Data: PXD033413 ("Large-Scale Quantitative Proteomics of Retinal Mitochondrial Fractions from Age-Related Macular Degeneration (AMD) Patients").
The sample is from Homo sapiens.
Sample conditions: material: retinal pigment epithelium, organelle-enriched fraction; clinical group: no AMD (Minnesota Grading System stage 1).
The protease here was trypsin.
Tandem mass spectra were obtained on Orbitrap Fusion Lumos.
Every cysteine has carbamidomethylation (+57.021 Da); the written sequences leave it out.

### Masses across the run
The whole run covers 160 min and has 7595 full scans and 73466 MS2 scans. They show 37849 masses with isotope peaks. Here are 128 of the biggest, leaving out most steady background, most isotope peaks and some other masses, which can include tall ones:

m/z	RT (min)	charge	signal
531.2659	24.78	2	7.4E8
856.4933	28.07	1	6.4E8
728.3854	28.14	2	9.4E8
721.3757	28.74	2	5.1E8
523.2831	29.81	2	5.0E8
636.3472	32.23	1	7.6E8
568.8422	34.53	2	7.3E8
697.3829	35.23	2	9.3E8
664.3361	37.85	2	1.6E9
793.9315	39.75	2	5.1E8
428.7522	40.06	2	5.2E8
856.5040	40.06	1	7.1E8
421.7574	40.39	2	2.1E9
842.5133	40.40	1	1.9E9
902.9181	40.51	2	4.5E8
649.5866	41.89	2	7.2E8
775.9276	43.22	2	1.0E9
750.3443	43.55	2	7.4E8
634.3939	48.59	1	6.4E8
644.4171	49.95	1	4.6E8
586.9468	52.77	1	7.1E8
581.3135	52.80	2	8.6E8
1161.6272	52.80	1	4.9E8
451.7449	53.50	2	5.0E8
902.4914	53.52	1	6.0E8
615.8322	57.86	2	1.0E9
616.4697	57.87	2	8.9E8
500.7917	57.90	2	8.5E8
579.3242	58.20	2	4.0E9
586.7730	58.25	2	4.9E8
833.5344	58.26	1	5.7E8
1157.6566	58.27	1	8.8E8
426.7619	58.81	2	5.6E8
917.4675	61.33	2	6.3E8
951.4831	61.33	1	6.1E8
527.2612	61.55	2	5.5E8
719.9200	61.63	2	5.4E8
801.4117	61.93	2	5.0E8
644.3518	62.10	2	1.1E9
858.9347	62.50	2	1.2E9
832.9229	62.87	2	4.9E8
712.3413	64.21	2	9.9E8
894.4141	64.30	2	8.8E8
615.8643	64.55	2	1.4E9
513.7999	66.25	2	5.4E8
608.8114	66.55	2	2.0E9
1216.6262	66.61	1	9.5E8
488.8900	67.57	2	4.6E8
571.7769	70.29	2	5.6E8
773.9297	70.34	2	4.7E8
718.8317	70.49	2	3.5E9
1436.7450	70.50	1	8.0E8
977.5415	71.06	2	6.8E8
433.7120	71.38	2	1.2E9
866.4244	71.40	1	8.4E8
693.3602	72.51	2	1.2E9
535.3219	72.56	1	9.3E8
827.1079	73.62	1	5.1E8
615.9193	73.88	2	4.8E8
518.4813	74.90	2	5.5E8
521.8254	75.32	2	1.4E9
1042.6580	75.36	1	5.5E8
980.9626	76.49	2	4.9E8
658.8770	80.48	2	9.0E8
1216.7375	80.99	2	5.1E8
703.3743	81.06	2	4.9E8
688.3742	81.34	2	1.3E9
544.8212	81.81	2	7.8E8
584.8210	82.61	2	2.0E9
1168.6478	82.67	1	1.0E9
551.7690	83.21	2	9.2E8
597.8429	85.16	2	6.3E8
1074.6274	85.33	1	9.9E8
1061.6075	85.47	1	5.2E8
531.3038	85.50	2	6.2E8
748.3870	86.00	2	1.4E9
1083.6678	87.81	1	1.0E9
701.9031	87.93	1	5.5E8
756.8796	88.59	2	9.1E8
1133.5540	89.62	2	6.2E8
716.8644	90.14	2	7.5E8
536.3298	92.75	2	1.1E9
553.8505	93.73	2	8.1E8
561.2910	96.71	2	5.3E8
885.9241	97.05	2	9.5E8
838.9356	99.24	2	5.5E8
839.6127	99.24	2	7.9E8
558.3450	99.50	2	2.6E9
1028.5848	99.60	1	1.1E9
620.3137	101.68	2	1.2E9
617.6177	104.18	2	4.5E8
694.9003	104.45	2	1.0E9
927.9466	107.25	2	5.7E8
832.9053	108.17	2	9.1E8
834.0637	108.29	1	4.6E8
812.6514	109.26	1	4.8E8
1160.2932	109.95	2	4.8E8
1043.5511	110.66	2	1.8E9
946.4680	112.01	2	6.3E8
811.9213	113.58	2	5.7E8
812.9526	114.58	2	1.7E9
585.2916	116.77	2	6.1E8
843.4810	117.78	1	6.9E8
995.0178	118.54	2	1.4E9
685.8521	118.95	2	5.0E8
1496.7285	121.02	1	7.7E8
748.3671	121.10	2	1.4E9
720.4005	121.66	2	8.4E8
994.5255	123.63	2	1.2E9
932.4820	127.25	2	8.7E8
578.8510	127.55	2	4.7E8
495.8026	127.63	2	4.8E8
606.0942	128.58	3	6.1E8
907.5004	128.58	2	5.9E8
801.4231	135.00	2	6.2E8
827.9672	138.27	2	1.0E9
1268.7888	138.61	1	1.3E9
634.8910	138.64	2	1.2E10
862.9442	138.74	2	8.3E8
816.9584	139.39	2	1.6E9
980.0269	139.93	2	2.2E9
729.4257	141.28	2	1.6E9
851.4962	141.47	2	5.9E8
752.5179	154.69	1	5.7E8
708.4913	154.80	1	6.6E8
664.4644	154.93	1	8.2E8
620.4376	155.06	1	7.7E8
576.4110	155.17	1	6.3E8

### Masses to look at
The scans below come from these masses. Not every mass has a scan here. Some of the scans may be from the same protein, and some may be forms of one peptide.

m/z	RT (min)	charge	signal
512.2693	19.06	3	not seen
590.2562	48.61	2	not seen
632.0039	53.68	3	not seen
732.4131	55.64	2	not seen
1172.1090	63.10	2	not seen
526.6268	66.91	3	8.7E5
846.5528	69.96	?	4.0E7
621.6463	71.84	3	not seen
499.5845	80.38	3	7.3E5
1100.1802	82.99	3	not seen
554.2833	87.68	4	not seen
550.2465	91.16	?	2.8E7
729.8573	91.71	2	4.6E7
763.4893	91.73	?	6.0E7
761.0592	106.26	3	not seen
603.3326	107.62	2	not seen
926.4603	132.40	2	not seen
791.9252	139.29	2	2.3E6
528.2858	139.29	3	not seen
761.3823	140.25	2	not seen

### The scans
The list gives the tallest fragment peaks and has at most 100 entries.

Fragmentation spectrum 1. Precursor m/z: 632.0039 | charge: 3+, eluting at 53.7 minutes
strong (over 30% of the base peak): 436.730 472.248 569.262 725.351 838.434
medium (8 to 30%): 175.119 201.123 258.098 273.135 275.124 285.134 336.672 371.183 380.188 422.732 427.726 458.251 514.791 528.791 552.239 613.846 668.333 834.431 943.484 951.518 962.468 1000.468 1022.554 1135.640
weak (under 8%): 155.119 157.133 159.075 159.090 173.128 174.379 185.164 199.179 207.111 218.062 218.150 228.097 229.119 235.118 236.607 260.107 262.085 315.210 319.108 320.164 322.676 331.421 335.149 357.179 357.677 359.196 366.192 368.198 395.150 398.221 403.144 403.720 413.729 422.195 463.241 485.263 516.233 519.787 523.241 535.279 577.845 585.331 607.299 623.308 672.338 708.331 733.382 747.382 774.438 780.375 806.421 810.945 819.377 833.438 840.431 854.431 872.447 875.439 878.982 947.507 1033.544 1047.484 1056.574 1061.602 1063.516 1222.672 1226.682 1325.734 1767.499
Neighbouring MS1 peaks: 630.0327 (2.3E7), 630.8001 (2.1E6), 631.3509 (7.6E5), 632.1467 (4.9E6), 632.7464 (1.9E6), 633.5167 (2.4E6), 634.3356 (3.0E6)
Peak identities: y1+ +R = 175.119, y2+ +C = 335.149, y3++ +H = 236.607, y4+ +P = 569.262, y4++ = 285.134, y5+ +V = 668.333, y6+ +G = 725.351, y7+ +L = 838.434, y8+ +L = 951.518, y9+ +A = 1022.554, y10+ +L = 1135.640, y11+ +S = 1222.672, y15++ = 878.982, b2+ +HH = 275.124, b3+ +F = 422.195, b4+ +L = 535.279, b5+ +H = 672.338, b5++ = 336.672, b6++ +S = 380.188, b7+ +L = 872.447, b7++ = 436.730, b8+ +A = 943.484, b8++ = 472.248, b9+ +L = 1056.574, b9++ = 528.791, b10++ +L = 585.331, b11+ +G = 1226.682, b11++ = 613.846, b12+ +V = 1325.734, y3-NH3++ = 228.097, y4-NH3+ = 552.239, y6-NH3+ = 708.331, b6-H2O++ = 371.183, b7-H2O++ = 427.726, b8-H2O++ = 463.241, b9-H2O++ = 519.787, precursor++ = 947.507, internal SL-CO = 173.128, internal SL = 201.123, internal PH = 235.118, internal PHC = 395.150, internal HFL = 398.221
Call: HHFLHSLALLGVPHCR
Match confidence: confident, 99%
Other contenders: none found

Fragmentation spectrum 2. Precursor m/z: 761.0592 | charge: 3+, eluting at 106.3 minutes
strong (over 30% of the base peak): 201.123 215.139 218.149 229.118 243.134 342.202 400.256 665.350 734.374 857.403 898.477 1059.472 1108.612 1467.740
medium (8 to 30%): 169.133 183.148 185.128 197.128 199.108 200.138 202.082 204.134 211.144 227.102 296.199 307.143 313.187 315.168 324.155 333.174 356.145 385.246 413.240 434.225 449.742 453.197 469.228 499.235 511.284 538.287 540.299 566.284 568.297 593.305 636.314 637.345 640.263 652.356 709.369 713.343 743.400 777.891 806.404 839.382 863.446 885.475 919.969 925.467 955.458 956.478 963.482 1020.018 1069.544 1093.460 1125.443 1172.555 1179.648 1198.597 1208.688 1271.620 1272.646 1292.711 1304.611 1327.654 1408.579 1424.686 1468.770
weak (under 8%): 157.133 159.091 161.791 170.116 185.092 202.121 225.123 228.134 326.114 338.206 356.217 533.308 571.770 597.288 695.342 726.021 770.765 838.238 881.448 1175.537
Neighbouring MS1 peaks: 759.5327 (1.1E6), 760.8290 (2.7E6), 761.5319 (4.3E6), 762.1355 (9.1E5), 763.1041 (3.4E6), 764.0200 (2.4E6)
Peak identities: y2+ +CK = 307.143, y4+ +LL = 533.308, y8+ = 1059.472, y9+ +L = 1172.555, y10+ +V = 1271.620, y10++ = 636.314, y12+ +PV = 1467.740, y12++ = 734.374, y13++ +S = 777.891, y14++ +G = 806.404, y16++ +NL = 919.969, y17++ +S = 963.482, y18++ +L = 1020.018, b2+ +EI = 243.134, b3+ +L = 356.217, b2-H2O+ = 225.123, b3-H2O+ = 338.206, a2+ = 215.139, internal PVV = 296.199, internal LSN = 315.168
Call: EILSNLGSPVVLCHNDLLCK
Match confidence: confident, 99%
Other contenders: none found
Further peaks fit a co-eluting peptide: VELAPLPSWQPVGK (2+), giving y2+ = 204.134, b2+ = 229.118, b3+ = 342.202, y4+ = 400.256, b4+ = 413.240, y8+ = 898.477, y10+ = 1108.612, y11+ = 1179.648

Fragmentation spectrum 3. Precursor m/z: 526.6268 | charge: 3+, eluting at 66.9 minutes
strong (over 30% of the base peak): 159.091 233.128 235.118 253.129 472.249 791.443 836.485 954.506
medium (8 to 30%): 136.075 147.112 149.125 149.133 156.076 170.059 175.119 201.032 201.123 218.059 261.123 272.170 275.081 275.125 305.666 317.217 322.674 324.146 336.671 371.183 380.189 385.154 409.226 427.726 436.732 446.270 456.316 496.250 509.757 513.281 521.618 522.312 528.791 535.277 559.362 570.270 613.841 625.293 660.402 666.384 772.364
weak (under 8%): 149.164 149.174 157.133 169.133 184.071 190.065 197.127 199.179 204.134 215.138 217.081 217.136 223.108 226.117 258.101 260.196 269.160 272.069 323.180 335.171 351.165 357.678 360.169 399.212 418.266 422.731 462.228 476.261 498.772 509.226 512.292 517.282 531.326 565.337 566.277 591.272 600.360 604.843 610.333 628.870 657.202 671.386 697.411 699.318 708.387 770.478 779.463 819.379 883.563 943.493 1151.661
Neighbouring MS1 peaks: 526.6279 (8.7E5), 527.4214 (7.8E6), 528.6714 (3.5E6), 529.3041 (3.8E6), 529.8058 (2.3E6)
Relative to scan 1, this peptide measures about 316.13 Da lighter. Shared peaks include that scan's b4+, b5++, b6++, b7++, b8+, b8++, b9++ and b11++. Moved by the same mass: that scan's y4+ to 253.129 (y2+ here), y6+ to 409.226 (y4+ here), y7+ to 522.312 (y5+ here).
Peak identities: y1+ +H = 156.076, y2+ +P = 253.129, y4+ +GV = 409.226, y5+ +L = 522.312, b2+ +HH = 275.125, b4+ +FL = 535.277, b5++ +H = 336.671, b6++ +S = 380.189, b7++ +L = 436.732, b8+ +A = 943.493, b8++ = 472.249, b9++ +L = 528.791, b11++ +LG = 613.841, y2-H2O+ = 235.118, b6-H2O++ = 371.183, b7-H2O++ = 427.726, b10-H2O+ = 1151.661, b11-H2O++ = 604.843
Call: HHFLHSLALLGVPH
Match confidence: confident, 99%
Other contenders: none found

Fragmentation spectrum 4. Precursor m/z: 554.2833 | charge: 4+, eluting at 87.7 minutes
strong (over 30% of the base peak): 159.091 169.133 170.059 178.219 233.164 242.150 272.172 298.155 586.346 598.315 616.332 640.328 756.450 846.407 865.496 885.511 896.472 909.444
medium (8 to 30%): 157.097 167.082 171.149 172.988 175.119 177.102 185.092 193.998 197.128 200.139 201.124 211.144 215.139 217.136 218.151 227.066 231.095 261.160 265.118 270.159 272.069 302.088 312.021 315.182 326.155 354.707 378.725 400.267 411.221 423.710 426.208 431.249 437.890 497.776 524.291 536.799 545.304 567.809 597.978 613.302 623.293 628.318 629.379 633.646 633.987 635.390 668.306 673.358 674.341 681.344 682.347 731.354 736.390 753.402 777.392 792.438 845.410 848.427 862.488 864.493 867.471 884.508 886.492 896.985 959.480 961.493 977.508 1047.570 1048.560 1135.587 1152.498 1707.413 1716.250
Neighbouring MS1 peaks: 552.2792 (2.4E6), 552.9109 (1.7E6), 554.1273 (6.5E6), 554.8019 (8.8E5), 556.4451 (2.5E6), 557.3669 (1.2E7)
Peak identities: y1+ +R = 175.119, y2+ +P = 272.172, y3+ +K = 400.267, y4+ +W = 586.346, y6+ +GI = 756.450, y6++ = 378.725, y7+ +Q = 884.508, y8+ +Y = 1047.570, y8++ = 524.291, y9++ +S = 567.809, y10++ +P = 616.332, y10+++ = 411.221, y11++ +N = 673.358, b2+ +WK = 315.182, b5+ +PPM = 640.328, b6+ +I = 753.402, y7-NH3+ = 867.471, b2-NH3+ = 298.155, b5-NH3+ = 623.293, b6-NH3+ = 736.390, b7-NH3++ = 426.208, internal PPM = 326.155, internal PPMIDN = 668.306, imm(W) = 159.091, y7+ isotope = 885.511
Call: WKPPMIDNPSYQGIWKPR at M+1
Match confidence: probable, 90%
Other contenders: none found

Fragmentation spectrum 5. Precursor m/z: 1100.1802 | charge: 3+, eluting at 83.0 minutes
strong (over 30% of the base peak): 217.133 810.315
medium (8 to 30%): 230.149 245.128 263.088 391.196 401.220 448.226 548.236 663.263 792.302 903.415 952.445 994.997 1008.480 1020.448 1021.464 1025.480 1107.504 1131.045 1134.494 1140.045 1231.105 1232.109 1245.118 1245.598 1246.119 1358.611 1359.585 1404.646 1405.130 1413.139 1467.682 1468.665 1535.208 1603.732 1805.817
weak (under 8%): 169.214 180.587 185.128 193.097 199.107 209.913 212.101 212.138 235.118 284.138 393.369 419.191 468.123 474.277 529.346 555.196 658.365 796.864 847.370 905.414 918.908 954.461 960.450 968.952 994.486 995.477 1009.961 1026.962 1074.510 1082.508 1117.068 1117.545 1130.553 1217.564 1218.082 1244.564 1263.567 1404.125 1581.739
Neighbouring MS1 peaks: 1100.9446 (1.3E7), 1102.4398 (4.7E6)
Peak identities: y2+ +DE = 263.088, y4+ +YE = 555.196, y7+ +PTG = 810.315, y9+ +PL = 1020.448, y10+ +N = 1134.494, y13+ +PHV = 1467.682, y14+ +N = 1581.739, y25++ = 1413.139, y27++ +PF = 1535.208, b2+ +TK = 230.149, b4+ +PF = 474.277, b10+ = 1082.508, b20++ = 1140.045, b22++ +PL = 1245.118, y7-H2O+ = 792.302, y25-H2O++ = 1404.125, y25-NH3++ = 1404.646, b2-H2O+ = 212.138, b19-NH3++ = 1074.510, b20-H2O++ = 1131.045, internal PTGY = 419.191, internal PTGYE = 548.236, internal PHVNPL = 658.365, internal PTGYED = 663.263
Call: TKPFPWGD[Dehydrated]GNHTLFHNPHVNPLPTGYEDE
Match confidence: unlikely, 30%
Other contenders: another sequence or form (likely, 70%)

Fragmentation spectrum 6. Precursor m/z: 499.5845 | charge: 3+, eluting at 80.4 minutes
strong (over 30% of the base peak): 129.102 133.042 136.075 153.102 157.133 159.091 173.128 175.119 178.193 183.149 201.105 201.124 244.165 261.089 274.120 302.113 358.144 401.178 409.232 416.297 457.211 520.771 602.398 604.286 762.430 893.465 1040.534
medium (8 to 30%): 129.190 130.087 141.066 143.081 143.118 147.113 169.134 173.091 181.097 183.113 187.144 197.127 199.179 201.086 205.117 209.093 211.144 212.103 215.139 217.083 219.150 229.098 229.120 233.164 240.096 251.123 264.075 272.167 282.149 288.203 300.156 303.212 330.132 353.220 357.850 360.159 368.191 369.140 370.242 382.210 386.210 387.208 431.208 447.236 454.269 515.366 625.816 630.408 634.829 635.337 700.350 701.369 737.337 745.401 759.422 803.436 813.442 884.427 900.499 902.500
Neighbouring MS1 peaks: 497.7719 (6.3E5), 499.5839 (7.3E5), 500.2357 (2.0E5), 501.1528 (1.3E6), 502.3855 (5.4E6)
Peak identities: y1+ +R = 175.119, y2+ +K = 303.212, y3+ +L = 416.297, y4+ +V = 515.366, y5+ +S = 602.398, y6+ +C = 762.430, y7+ +M = 893.465, y7++ = 447.236, y8+ +F = 1040.534, y8++ = 520.771, y10++ +EV = 634.829, y11++ +M = 700.350, b2+ +PM = 229.098, b3+ +E = 358.144, b4+ +V = 457.211, b5+ +F = 604.286, y6-NH3+ = 745.401, y10-H2O++ = 625.816, a2+ = 201.105, internal MEV = 360.159, imm(C(cam)) = 133.042, y10++ isotope = 635.337
Call: PMEVFMCSVLKR
Match confidence: confident, 99%
Other contenders: none found

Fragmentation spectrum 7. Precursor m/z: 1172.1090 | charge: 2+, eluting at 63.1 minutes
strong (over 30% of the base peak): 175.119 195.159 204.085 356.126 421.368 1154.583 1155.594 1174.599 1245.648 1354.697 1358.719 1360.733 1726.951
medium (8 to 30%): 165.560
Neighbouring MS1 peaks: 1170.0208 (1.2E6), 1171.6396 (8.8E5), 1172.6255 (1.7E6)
Peak identities: y1+ +R = 175.119, y11+ = 1174.599, y12+ +A = 1245.648, y13+ +L = 1358.719, y17+ = 1726.951
Call: TVQSNSPISALAPTGKEEGLSTR
Match confidence: possible, 60%
Other contenders: another sequence or form (possible, 40%)

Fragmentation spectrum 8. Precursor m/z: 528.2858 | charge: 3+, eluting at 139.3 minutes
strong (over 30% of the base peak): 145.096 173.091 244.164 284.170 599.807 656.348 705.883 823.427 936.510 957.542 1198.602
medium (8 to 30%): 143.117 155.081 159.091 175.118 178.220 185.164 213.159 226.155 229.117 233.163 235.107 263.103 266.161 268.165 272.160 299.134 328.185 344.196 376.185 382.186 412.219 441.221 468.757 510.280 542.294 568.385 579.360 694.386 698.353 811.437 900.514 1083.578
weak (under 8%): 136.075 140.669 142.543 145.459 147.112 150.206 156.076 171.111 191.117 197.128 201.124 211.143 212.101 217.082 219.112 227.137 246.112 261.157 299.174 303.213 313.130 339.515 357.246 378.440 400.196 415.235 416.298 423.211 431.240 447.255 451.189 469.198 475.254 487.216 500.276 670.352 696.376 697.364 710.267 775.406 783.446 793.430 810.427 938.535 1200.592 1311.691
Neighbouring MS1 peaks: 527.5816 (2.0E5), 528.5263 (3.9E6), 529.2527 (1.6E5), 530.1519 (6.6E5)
Peak identities: y1+ +R = 175.118, y2+ +K = 303.213, y3+ +L = 416.298, y4+ +Y = 579.360, y5+ +D = 694.386, y6+ +E = 823.427, y6++ = 412.219, y7+ +I = 936.510, y7++ = 468.757, y8+ +F = 1083.578, y8++ = 542.294, y9+ +D = 1198.602, y9++ = 599.807, y10+ +L = 1311.691, y10++ = 656.348, y11++ +V = 705.883, b2+ +TA = 173.091, b3+ +V = 272.160, y11-NH3++ = 697.364, b2-H2O+ = 155.081, a2+ = 145.096, a3+ = 244.164, internal AV-CO = 143.117, internal AV = 171.111, internal VL-CO = 185.164, internal LD-CO = 201.124, internal VL = 213.159, internal LD = 229.117, internal FI-CO = 233.163, internal DF-CO = 235.107, internal FI = 261.157, internal DF = 263.103, internal VLD = 328.185, internal LDF = 376.185, internal VLDF = 475.254, imm(Y) = 136.075
Call: TAVLDFIEDYLKR
Match confidence: confident, 99%
Other contenders: none found

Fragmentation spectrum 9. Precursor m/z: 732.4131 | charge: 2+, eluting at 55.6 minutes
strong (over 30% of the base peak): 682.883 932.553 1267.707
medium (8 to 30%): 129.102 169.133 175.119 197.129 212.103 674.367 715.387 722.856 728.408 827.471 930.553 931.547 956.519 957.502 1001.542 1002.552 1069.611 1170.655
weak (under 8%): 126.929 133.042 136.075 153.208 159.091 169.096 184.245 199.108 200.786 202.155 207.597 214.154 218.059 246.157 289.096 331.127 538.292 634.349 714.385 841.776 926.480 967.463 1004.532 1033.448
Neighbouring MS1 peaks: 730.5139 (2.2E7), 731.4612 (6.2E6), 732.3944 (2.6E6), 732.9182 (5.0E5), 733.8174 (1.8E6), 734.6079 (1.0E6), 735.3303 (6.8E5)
Peak identities: y1+ +R = 175.119, y6+ = 728.408, y7+ +V = 827.471, y8+ +E = 956.519, y9+ +L = 1069.611, y10+ +T = 1170.655, y11+ +P = 1267.707, y11++ = 634.349, y12++ +P = 682.883, b2+ +VP = 197.129, y12-NH3++ = 674.367, a2+ = 169.133, internal PT = 199.108, internal PPTLE = 538.292
Call: VPPTLEVTQQPVR
Match confidence: confident, 99%
Other contenders: none found

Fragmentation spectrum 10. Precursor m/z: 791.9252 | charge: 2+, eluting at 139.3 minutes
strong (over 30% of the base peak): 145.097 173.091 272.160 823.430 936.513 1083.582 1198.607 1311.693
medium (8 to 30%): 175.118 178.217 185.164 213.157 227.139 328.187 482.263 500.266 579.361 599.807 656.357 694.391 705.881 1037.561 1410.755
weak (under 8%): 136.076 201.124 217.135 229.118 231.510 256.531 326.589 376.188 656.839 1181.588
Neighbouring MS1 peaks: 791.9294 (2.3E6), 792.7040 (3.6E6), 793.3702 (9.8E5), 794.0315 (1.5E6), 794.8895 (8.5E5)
Same neutral mass as scan 8, at another charge and at about the same time. The peaks in common include scan 8's y5+, y6+, y7+, y8+, y9+, y9++, y10+ and y11++.
Peak identities: y1+ +R = 175.118, y4+ +YLK = 579.361, y5+ +D = 694.391, y6+ +E = 823.430, y7+ +I = 936.513, y8+ +F = 1083.582, y9+ +D = 1198.607, y9++ = 599.807, y10+ +L = 1311.693, y11+ +V = 1410.755, y11++ = 705.881, b2+ +TA = 173.091, b3+ +V = 272.160, b5+ +LD = 500.266, y9-NH3+ = 1181.588, b5-H2O+ = 482.263, a2+ = 145.097, internal VL-CO = 185.164, internal LD-CO = 201.124, internal VL = 213.157, internal LD = 229.118, internal VLD = 328.187, internal LDF = 376.188, imm(Y) = 136.076
Call: TAVLDFIEDYLKR
Match confidence: confident, 99%
Other contenders: none found

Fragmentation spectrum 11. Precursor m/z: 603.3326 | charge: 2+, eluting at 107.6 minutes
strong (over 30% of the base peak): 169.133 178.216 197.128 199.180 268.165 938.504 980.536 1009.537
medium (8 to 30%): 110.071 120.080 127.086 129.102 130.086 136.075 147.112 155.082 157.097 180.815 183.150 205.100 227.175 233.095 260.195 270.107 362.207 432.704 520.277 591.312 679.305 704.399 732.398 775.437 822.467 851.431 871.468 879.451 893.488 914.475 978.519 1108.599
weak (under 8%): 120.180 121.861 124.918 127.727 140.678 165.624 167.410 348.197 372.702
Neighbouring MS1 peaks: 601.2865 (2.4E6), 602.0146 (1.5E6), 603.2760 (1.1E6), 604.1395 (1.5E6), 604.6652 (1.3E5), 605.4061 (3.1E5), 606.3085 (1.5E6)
Peak identities: y1+ +K = 147.112, y2+ +L = 260.195, y4+ +EM = 520.277, y5+ +A = 591.312, y6+ +L = 704.399, y7+ +A = 775.437, y8+ +Y = 938.504, y9+ +A = 1009.537, y10+ +V = 1108.599, b2+ +PV = 197.128, b3+ +A = 268.165, y1-H2O+ = 129.102, y1-NH3+ = 130.086, a2+ = 169.133, imm(Y) = 136.075
Call: PVAYALAEMLK
Match confidence: confident, 99%
Other contenders: none found

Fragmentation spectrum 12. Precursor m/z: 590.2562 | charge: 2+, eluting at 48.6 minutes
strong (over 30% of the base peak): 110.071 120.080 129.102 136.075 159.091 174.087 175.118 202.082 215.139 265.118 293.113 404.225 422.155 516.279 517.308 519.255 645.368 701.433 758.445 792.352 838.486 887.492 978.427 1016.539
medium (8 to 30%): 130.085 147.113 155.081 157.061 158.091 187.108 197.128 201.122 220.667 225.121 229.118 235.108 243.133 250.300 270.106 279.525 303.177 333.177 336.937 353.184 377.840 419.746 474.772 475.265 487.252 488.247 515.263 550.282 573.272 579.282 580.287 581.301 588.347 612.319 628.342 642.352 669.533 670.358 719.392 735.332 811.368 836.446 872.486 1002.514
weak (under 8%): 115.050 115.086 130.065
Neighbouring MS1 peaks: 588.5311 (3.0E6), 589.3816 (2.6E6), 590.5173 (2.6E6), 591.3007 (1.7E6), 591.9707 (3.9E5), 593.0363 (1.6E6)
Peak identities: y1+ +K = 147.113, y3+ +GE = 333.177, y4+ +W = 519.255, y6+ +TD = 735.332, y7+ +G = 792.352, y8+ +W = 978.427, b2+ +NS = 202.082, y1-H2O+ = 129.102, y1-NH3+ = 130.085, a2+ = 174.087, imm(W) = 159.091
Call: NSWGTDWGEK
Match confidence: confident, 99%
Other contenders: none found
Further peaks fit a co-eluting peptide: YEELQITAGR (2+), giving y1+ = 175.118, b2+ = 293.113, y3+ = 303.177, y4+ = 404.225, b3+ = 422.155, y5+ = 517.308, y6+ = 645.368, y8+ = 887.492, y9+ = 1016.539

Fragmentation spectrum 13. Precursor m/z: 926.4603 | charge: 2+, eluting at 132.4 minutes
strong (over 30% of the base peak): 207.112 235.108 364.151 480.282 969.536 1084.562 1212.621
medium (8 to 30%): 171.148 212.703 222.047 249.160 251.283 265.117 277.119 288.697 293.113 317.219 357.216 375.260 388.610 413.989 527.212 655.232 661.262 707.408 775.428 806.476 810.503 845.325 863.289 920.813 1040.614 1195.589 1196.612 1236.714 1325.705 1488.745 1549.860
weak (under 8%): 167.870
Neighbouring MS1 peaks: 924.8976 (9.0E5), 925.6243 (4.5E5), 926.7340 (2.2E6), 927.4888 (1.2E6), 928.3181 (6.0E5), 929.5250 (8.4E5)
Peak identities: y3+ +GLK = 317.219, y4+ +Y = 480.282, y6+ +NI = 707.408, y7+ +V = 806.476, y8+ +Y = 969.536, y9+ +D = 1084.562, y10+ +Q = 1212.621, y11+ +I = 1325.705, b2+ +SF = 235.108, b3+ +E = 364.151, b4+ +Y = 527.212, y10-NH3+ = 1195.589, a2+ = 207.112, internal EY-CO = 265.117, internal FE = 277.119, internal EY = 293.113
Call: SFEYIQDYVNIYGLK
Match confidence: confident, 99%
Other contenders: none found

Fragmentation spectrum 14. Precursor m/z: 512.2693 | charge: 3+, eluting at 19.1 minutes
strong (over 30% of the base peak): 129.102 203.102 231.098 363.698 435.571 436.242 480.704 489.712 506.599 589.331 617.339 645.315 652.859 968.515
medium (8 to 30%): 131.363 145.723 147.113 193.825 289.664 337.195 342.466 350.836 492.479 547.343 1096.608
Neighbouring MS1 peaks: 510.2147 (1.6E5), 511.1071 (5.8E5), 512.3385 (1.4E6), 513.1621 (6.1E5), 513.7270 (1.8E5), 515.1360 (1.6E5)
Peak identities: y1+ +K = 147.113, y5+ = 589.331, y6++ +H = 363.698, y8+ +EI = 968.515, y9+ +K = 1096.608, y10++ +H = 617.339, y11++ +A = 652.859, y11+++ = 435.571, b2+ +TE = 231.098, b11++ = 645.315, y1-H2O+ = 129.102, a2+ = 203.102, precursor-NH3+++ = 506.599
Call: TEAHKEIHSQQVK
Match confidence: confident, 99%
Other contenders: none found

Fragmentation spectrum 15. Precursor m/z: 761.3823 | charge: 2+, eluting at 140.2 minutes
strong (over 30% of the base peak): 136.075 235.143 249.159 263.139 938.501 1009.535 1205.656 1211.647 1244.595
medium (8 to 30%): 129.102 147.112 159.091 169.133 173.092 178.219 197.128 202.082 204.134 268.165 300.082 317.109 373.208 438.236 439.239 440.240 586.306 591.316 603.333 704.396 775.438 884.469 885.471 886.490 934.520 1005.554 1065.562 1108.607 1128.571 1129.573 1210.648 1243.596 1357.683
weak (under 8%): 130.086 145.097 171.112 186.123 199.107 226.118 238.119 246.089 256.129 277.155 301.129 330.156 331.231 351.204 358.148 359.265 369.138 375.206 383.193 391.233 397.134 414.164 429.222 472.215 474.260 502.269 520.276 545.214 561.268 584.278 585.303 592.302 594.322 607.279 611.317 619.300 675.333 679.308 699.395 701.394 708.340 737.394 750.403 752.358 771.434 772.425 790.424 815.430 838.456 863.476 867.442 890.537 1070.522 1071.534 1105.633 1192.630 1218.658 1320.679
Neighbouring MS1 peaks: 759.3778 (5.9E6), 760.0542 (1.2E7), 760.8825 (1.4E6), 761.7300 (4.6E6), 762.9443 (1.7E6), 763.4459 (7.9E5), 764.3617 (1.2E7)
Against scan 11, the neutral mass is about 316.10 Da heavier. Shared peaks include that scan's y1+, y4+, y5+, y6+, y7+, y8+, y9+ and y10+.
Peak identities: y1+ +K = 147.112, y3+ +ML = 391.233, y4+ +E = 520.276, y5+ +A = 591.316, y6+ +L = 704.396, y7+ +A = 775.438, y8+ +Y = 938.501, y9+ +A = 1009.535, y10+ +V = 1108.607, y11+ +P = 1205.656, y11++ = 603.333, y12+ +D = 1320.679, b2+ +SN = 202.082, b3+ +D = 317.109, b4+ +P = 414.164, y1-H2O+ = 129.102, y1-NH3+ = 130.086, y4-H2O+ = 502.269, y11-H2O++ = 594.322, b3-NH3+ = 300.082, b4-NH3+ = 397.134, internal PVA = 268.165, internal DPVA = 383.193, imm(Y) = 136.075
Call: SNDPVAYALAEMLK
Match confidence: confident, 99%
Other contenders: none found

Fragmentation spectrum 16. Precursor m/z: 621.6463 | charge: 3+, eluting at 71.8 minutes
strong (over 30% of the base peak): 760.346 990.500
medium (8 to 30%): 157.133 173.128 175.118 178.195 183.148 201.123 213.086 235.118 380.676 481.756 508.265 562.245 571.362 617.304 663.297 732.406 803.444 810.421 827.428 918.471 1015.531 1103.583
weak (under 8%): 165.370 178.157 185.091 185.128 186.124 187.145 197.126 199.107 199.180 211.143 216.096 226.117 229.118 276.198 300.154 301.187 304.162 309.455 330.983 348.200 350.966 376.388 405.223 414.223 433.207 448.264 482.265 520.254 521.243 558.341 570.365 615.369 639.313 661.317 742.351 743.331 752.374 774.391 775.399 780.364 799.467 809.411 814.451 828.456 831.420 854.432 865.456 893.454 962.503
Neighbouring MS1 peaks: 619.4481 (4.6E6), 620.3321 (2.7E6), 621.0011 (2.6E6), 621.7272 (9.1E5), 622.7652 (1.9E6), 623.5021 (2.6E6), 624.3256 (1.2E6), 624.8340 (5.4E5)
Peak identities: y1+ +R = 175.118, y2+ +E = 304.162, y3+ +E = 433.207, y4+ +E = 562.245, y5+ +T = 663.297, y6+ +P = 760.346, y6++ = 380.676, b2+ +PI = 211.143, b5+ +PHI = 558.341, b8++ +GPD = 414.223, b9+ +Y = 990.500, b10+ +I = 1103.583, a2+ = 183.148, a9+ = 962.503, internal PD-CO = 185.091, internal PT = 199.107, internal PD = 213.086, internal PH = 235.118, internal IPH = 348.200, internal PHIG = 405.223, internal PHIGPD = 617.304
Call: PIPHIGPDYIPTEEER
Match confidence: confident, 99%
Other contenders: none found

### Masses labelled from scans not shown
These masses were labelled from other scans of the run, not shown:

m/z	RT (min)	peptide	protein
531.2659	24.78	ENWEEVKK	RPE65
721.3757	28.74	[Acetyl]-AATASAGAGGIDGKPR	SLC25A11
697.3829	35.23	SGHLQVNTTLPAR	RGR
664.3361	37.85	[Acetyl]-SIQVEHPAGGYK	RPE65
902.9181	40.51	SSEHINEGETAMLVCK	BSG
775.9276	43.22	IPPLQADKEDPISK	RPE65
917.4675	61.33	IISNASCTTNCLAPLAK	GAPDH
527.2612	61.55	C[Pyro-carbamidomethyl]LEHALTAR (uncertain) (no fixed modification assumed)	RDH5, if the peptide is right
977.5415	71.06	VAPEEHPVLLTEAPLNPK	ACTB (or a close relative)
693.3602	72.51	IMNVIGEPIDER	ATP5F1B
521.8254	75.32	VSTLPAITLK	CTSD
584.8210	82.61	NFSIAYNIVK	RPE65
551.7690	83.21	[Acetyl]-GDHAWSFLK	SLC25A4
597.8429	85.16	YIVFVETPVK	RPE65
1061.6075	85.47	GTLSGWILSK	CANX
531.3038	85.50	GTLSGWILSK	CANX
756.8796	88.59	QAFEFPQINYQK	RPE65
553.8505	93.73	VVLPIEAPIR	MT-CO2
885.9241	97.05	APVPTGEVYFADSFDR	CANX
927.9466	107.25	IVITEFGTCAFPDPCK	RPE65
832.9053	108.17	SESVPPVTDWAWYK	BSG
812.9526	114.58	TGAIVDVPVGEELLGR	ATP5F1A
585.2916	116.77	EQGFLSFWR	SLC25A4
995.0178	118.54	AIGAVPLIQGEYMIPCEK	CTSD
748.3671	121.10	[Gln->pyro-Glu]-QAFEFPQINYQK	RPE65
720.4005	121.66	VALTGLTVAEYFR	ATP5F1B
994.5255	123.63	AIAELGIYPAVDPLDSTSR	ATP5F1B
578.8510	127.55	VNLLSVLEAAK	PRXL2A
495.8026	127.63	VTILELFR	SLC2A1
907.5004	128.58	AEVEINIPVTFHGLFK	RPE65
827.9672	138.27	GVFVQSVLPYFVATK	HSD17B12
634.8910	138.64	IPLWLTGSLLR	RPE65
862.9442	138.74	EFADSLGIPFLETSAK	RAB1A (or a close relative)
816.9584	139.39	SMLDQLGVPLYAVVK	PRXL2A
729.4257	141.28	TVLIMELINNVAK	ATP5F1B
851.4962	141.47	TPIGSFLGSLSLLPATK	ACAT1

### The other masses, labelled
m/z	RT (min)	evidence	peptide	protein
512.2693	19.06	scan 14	TEAHKEIHSQQVK	STX18
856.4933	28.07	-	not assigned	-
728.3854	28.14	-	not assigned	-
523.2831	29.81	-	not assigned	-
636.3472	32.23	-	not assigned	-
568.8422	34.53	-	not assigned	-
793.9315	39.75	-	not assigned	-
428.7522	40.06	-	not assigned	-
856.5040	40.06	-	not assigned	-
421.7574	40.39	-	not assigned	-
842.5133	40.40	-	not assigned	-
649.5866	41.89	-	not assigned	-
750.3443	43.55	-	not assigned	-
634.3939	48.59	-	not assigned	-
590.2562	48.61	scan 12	NSWGTDWGEK	CTSF
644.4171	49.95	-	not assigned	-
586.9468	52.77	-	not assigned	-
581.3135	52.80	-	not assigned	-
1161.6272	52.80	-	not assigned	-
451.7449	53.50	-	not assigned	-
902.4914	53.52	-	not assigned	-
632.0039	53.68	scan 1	HHFLHSLALLGVPHCR	TMEM256
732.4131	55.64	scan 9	VPPTLEVTQQPVR	SIRPA (or a close relative)
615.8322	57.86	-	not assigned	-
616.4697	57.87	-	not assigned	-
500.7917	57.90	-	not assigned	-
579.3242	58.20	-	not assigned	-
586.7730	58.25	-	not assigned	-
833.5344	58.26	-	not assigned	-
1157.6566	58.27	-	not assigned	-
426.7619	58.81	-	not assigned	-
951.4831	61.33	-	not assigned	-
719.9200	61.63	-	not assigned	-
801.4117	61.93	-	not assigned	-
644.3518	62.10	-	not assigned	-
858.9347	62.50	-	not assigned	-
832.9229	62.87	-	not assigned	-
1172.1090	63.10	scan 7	TVQSNSPISALAPTGKEEGLSTR (uncertain)	VAPB, if the peptide is right
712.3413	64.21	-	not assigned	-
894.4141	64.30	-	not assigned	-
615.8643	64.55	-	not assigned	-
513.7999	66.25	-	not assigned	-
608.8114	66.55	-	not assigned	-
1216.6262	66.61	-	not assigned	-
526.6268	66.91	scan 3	HHFLHSLALLGVPH	TMEM256
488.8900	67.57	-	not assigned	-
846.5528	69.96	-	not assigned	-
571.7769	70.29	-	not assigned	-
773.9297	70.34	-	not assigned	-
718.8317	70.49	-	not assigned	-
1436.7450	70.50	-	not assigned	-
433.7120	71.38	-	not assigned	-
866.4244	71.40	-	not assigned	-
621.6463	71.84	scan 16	PIPHIGPDYIPTEEER	OCIAD1
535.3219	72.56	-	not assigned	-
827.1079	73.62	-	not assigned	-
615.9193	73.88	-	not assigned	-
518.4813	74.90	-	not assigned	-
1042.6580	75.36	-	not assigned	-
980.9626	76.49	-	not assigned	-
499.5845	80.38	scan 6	PMEVFMCSVLKR	SAR1A
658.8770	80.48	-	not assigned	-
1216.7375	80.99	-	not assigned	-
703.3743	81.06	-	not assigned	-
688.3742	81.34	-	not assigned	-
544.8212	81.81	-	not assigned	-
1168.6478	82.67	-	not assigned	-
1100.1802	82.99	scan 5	TKPFPWGD[Dehydrated]GNHTLFHNPHVNPLPTGYEDE (only a guess)	COX6A1, if the peptide is right
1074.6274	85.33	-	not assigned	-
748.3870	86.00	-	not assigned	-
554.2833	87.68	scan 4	WKPPMIDNPSYQGIWKPR at M+1	CANX
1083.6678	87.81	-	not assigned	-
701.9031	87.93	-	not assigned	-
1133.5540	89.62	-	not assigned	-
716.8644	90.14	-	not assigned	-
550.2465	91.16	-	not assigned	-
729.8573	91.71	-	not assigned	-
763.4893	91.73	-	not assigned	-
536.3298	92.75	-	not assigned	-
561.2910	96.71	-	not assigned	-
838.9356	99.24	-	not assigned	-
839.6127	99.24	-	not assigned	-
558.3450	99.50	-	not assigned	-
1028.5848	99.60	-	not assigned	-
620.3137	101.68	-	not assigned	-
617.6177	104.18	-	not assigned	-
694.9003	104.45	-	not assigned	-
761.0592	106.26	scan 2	EILSNLGSPVVLCHNDLLCK	ETNK1
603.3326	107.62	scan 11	PVAYALAEMLK	TMOD1
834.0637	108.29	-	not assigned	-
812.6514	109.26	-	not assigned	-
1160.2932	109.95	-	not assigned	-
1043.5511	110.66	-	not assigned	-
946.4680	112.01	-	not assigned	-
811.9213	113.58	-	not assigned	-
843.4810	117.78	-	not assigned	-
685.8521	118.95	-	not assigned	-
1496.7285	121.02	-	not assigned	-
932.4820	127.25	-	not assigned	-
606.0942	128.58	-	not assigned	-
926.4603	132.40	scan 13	SFEYIQDYVNIYGLK	WASHC5
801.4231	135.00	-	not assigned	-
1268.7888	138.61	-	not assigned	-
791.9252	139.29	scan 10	TAVLDFIEDYLKR	STX18
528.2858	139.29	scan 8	TAVLDFIEDYLKR	STX18
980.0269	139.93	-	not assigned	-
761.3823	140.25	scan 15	SNDPVAYALAEMLK	TMOD1
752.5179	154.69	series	likely an ethoxylated polymer, in a series with steps of C2H4O	-
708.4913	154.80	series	likely an ethoxylated polymer, in a series with steps of C2H4O	-
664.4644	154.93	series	likely an ethoxylated polymer, in a series with steps of C2H4O	-
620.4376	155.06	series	likely an ethoxylated polymer, in a series with steps of C2H4O	-
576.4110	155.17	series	likely an ethoxylated polymer, in a series with steps of C2H4O	-

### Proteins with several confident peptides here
- Scans 1 and 3: 2 peptides of Transmembrane protein 256 (TMEM256, Q8N2U0). These scans cover residues 47-62 of its 113 residues.
- Scans 8, 10 and 14: 2 peptides of Syntaxin-18 (STX18, Q9P2W9). These scans cover residues 116-128 and 132-144 of its 335 residues.
- Scans 11 and 15: 2 peptides of Tropomodulin-1 (TMOD1, P28289). These scans cover residues 236-249 of its 359 residues.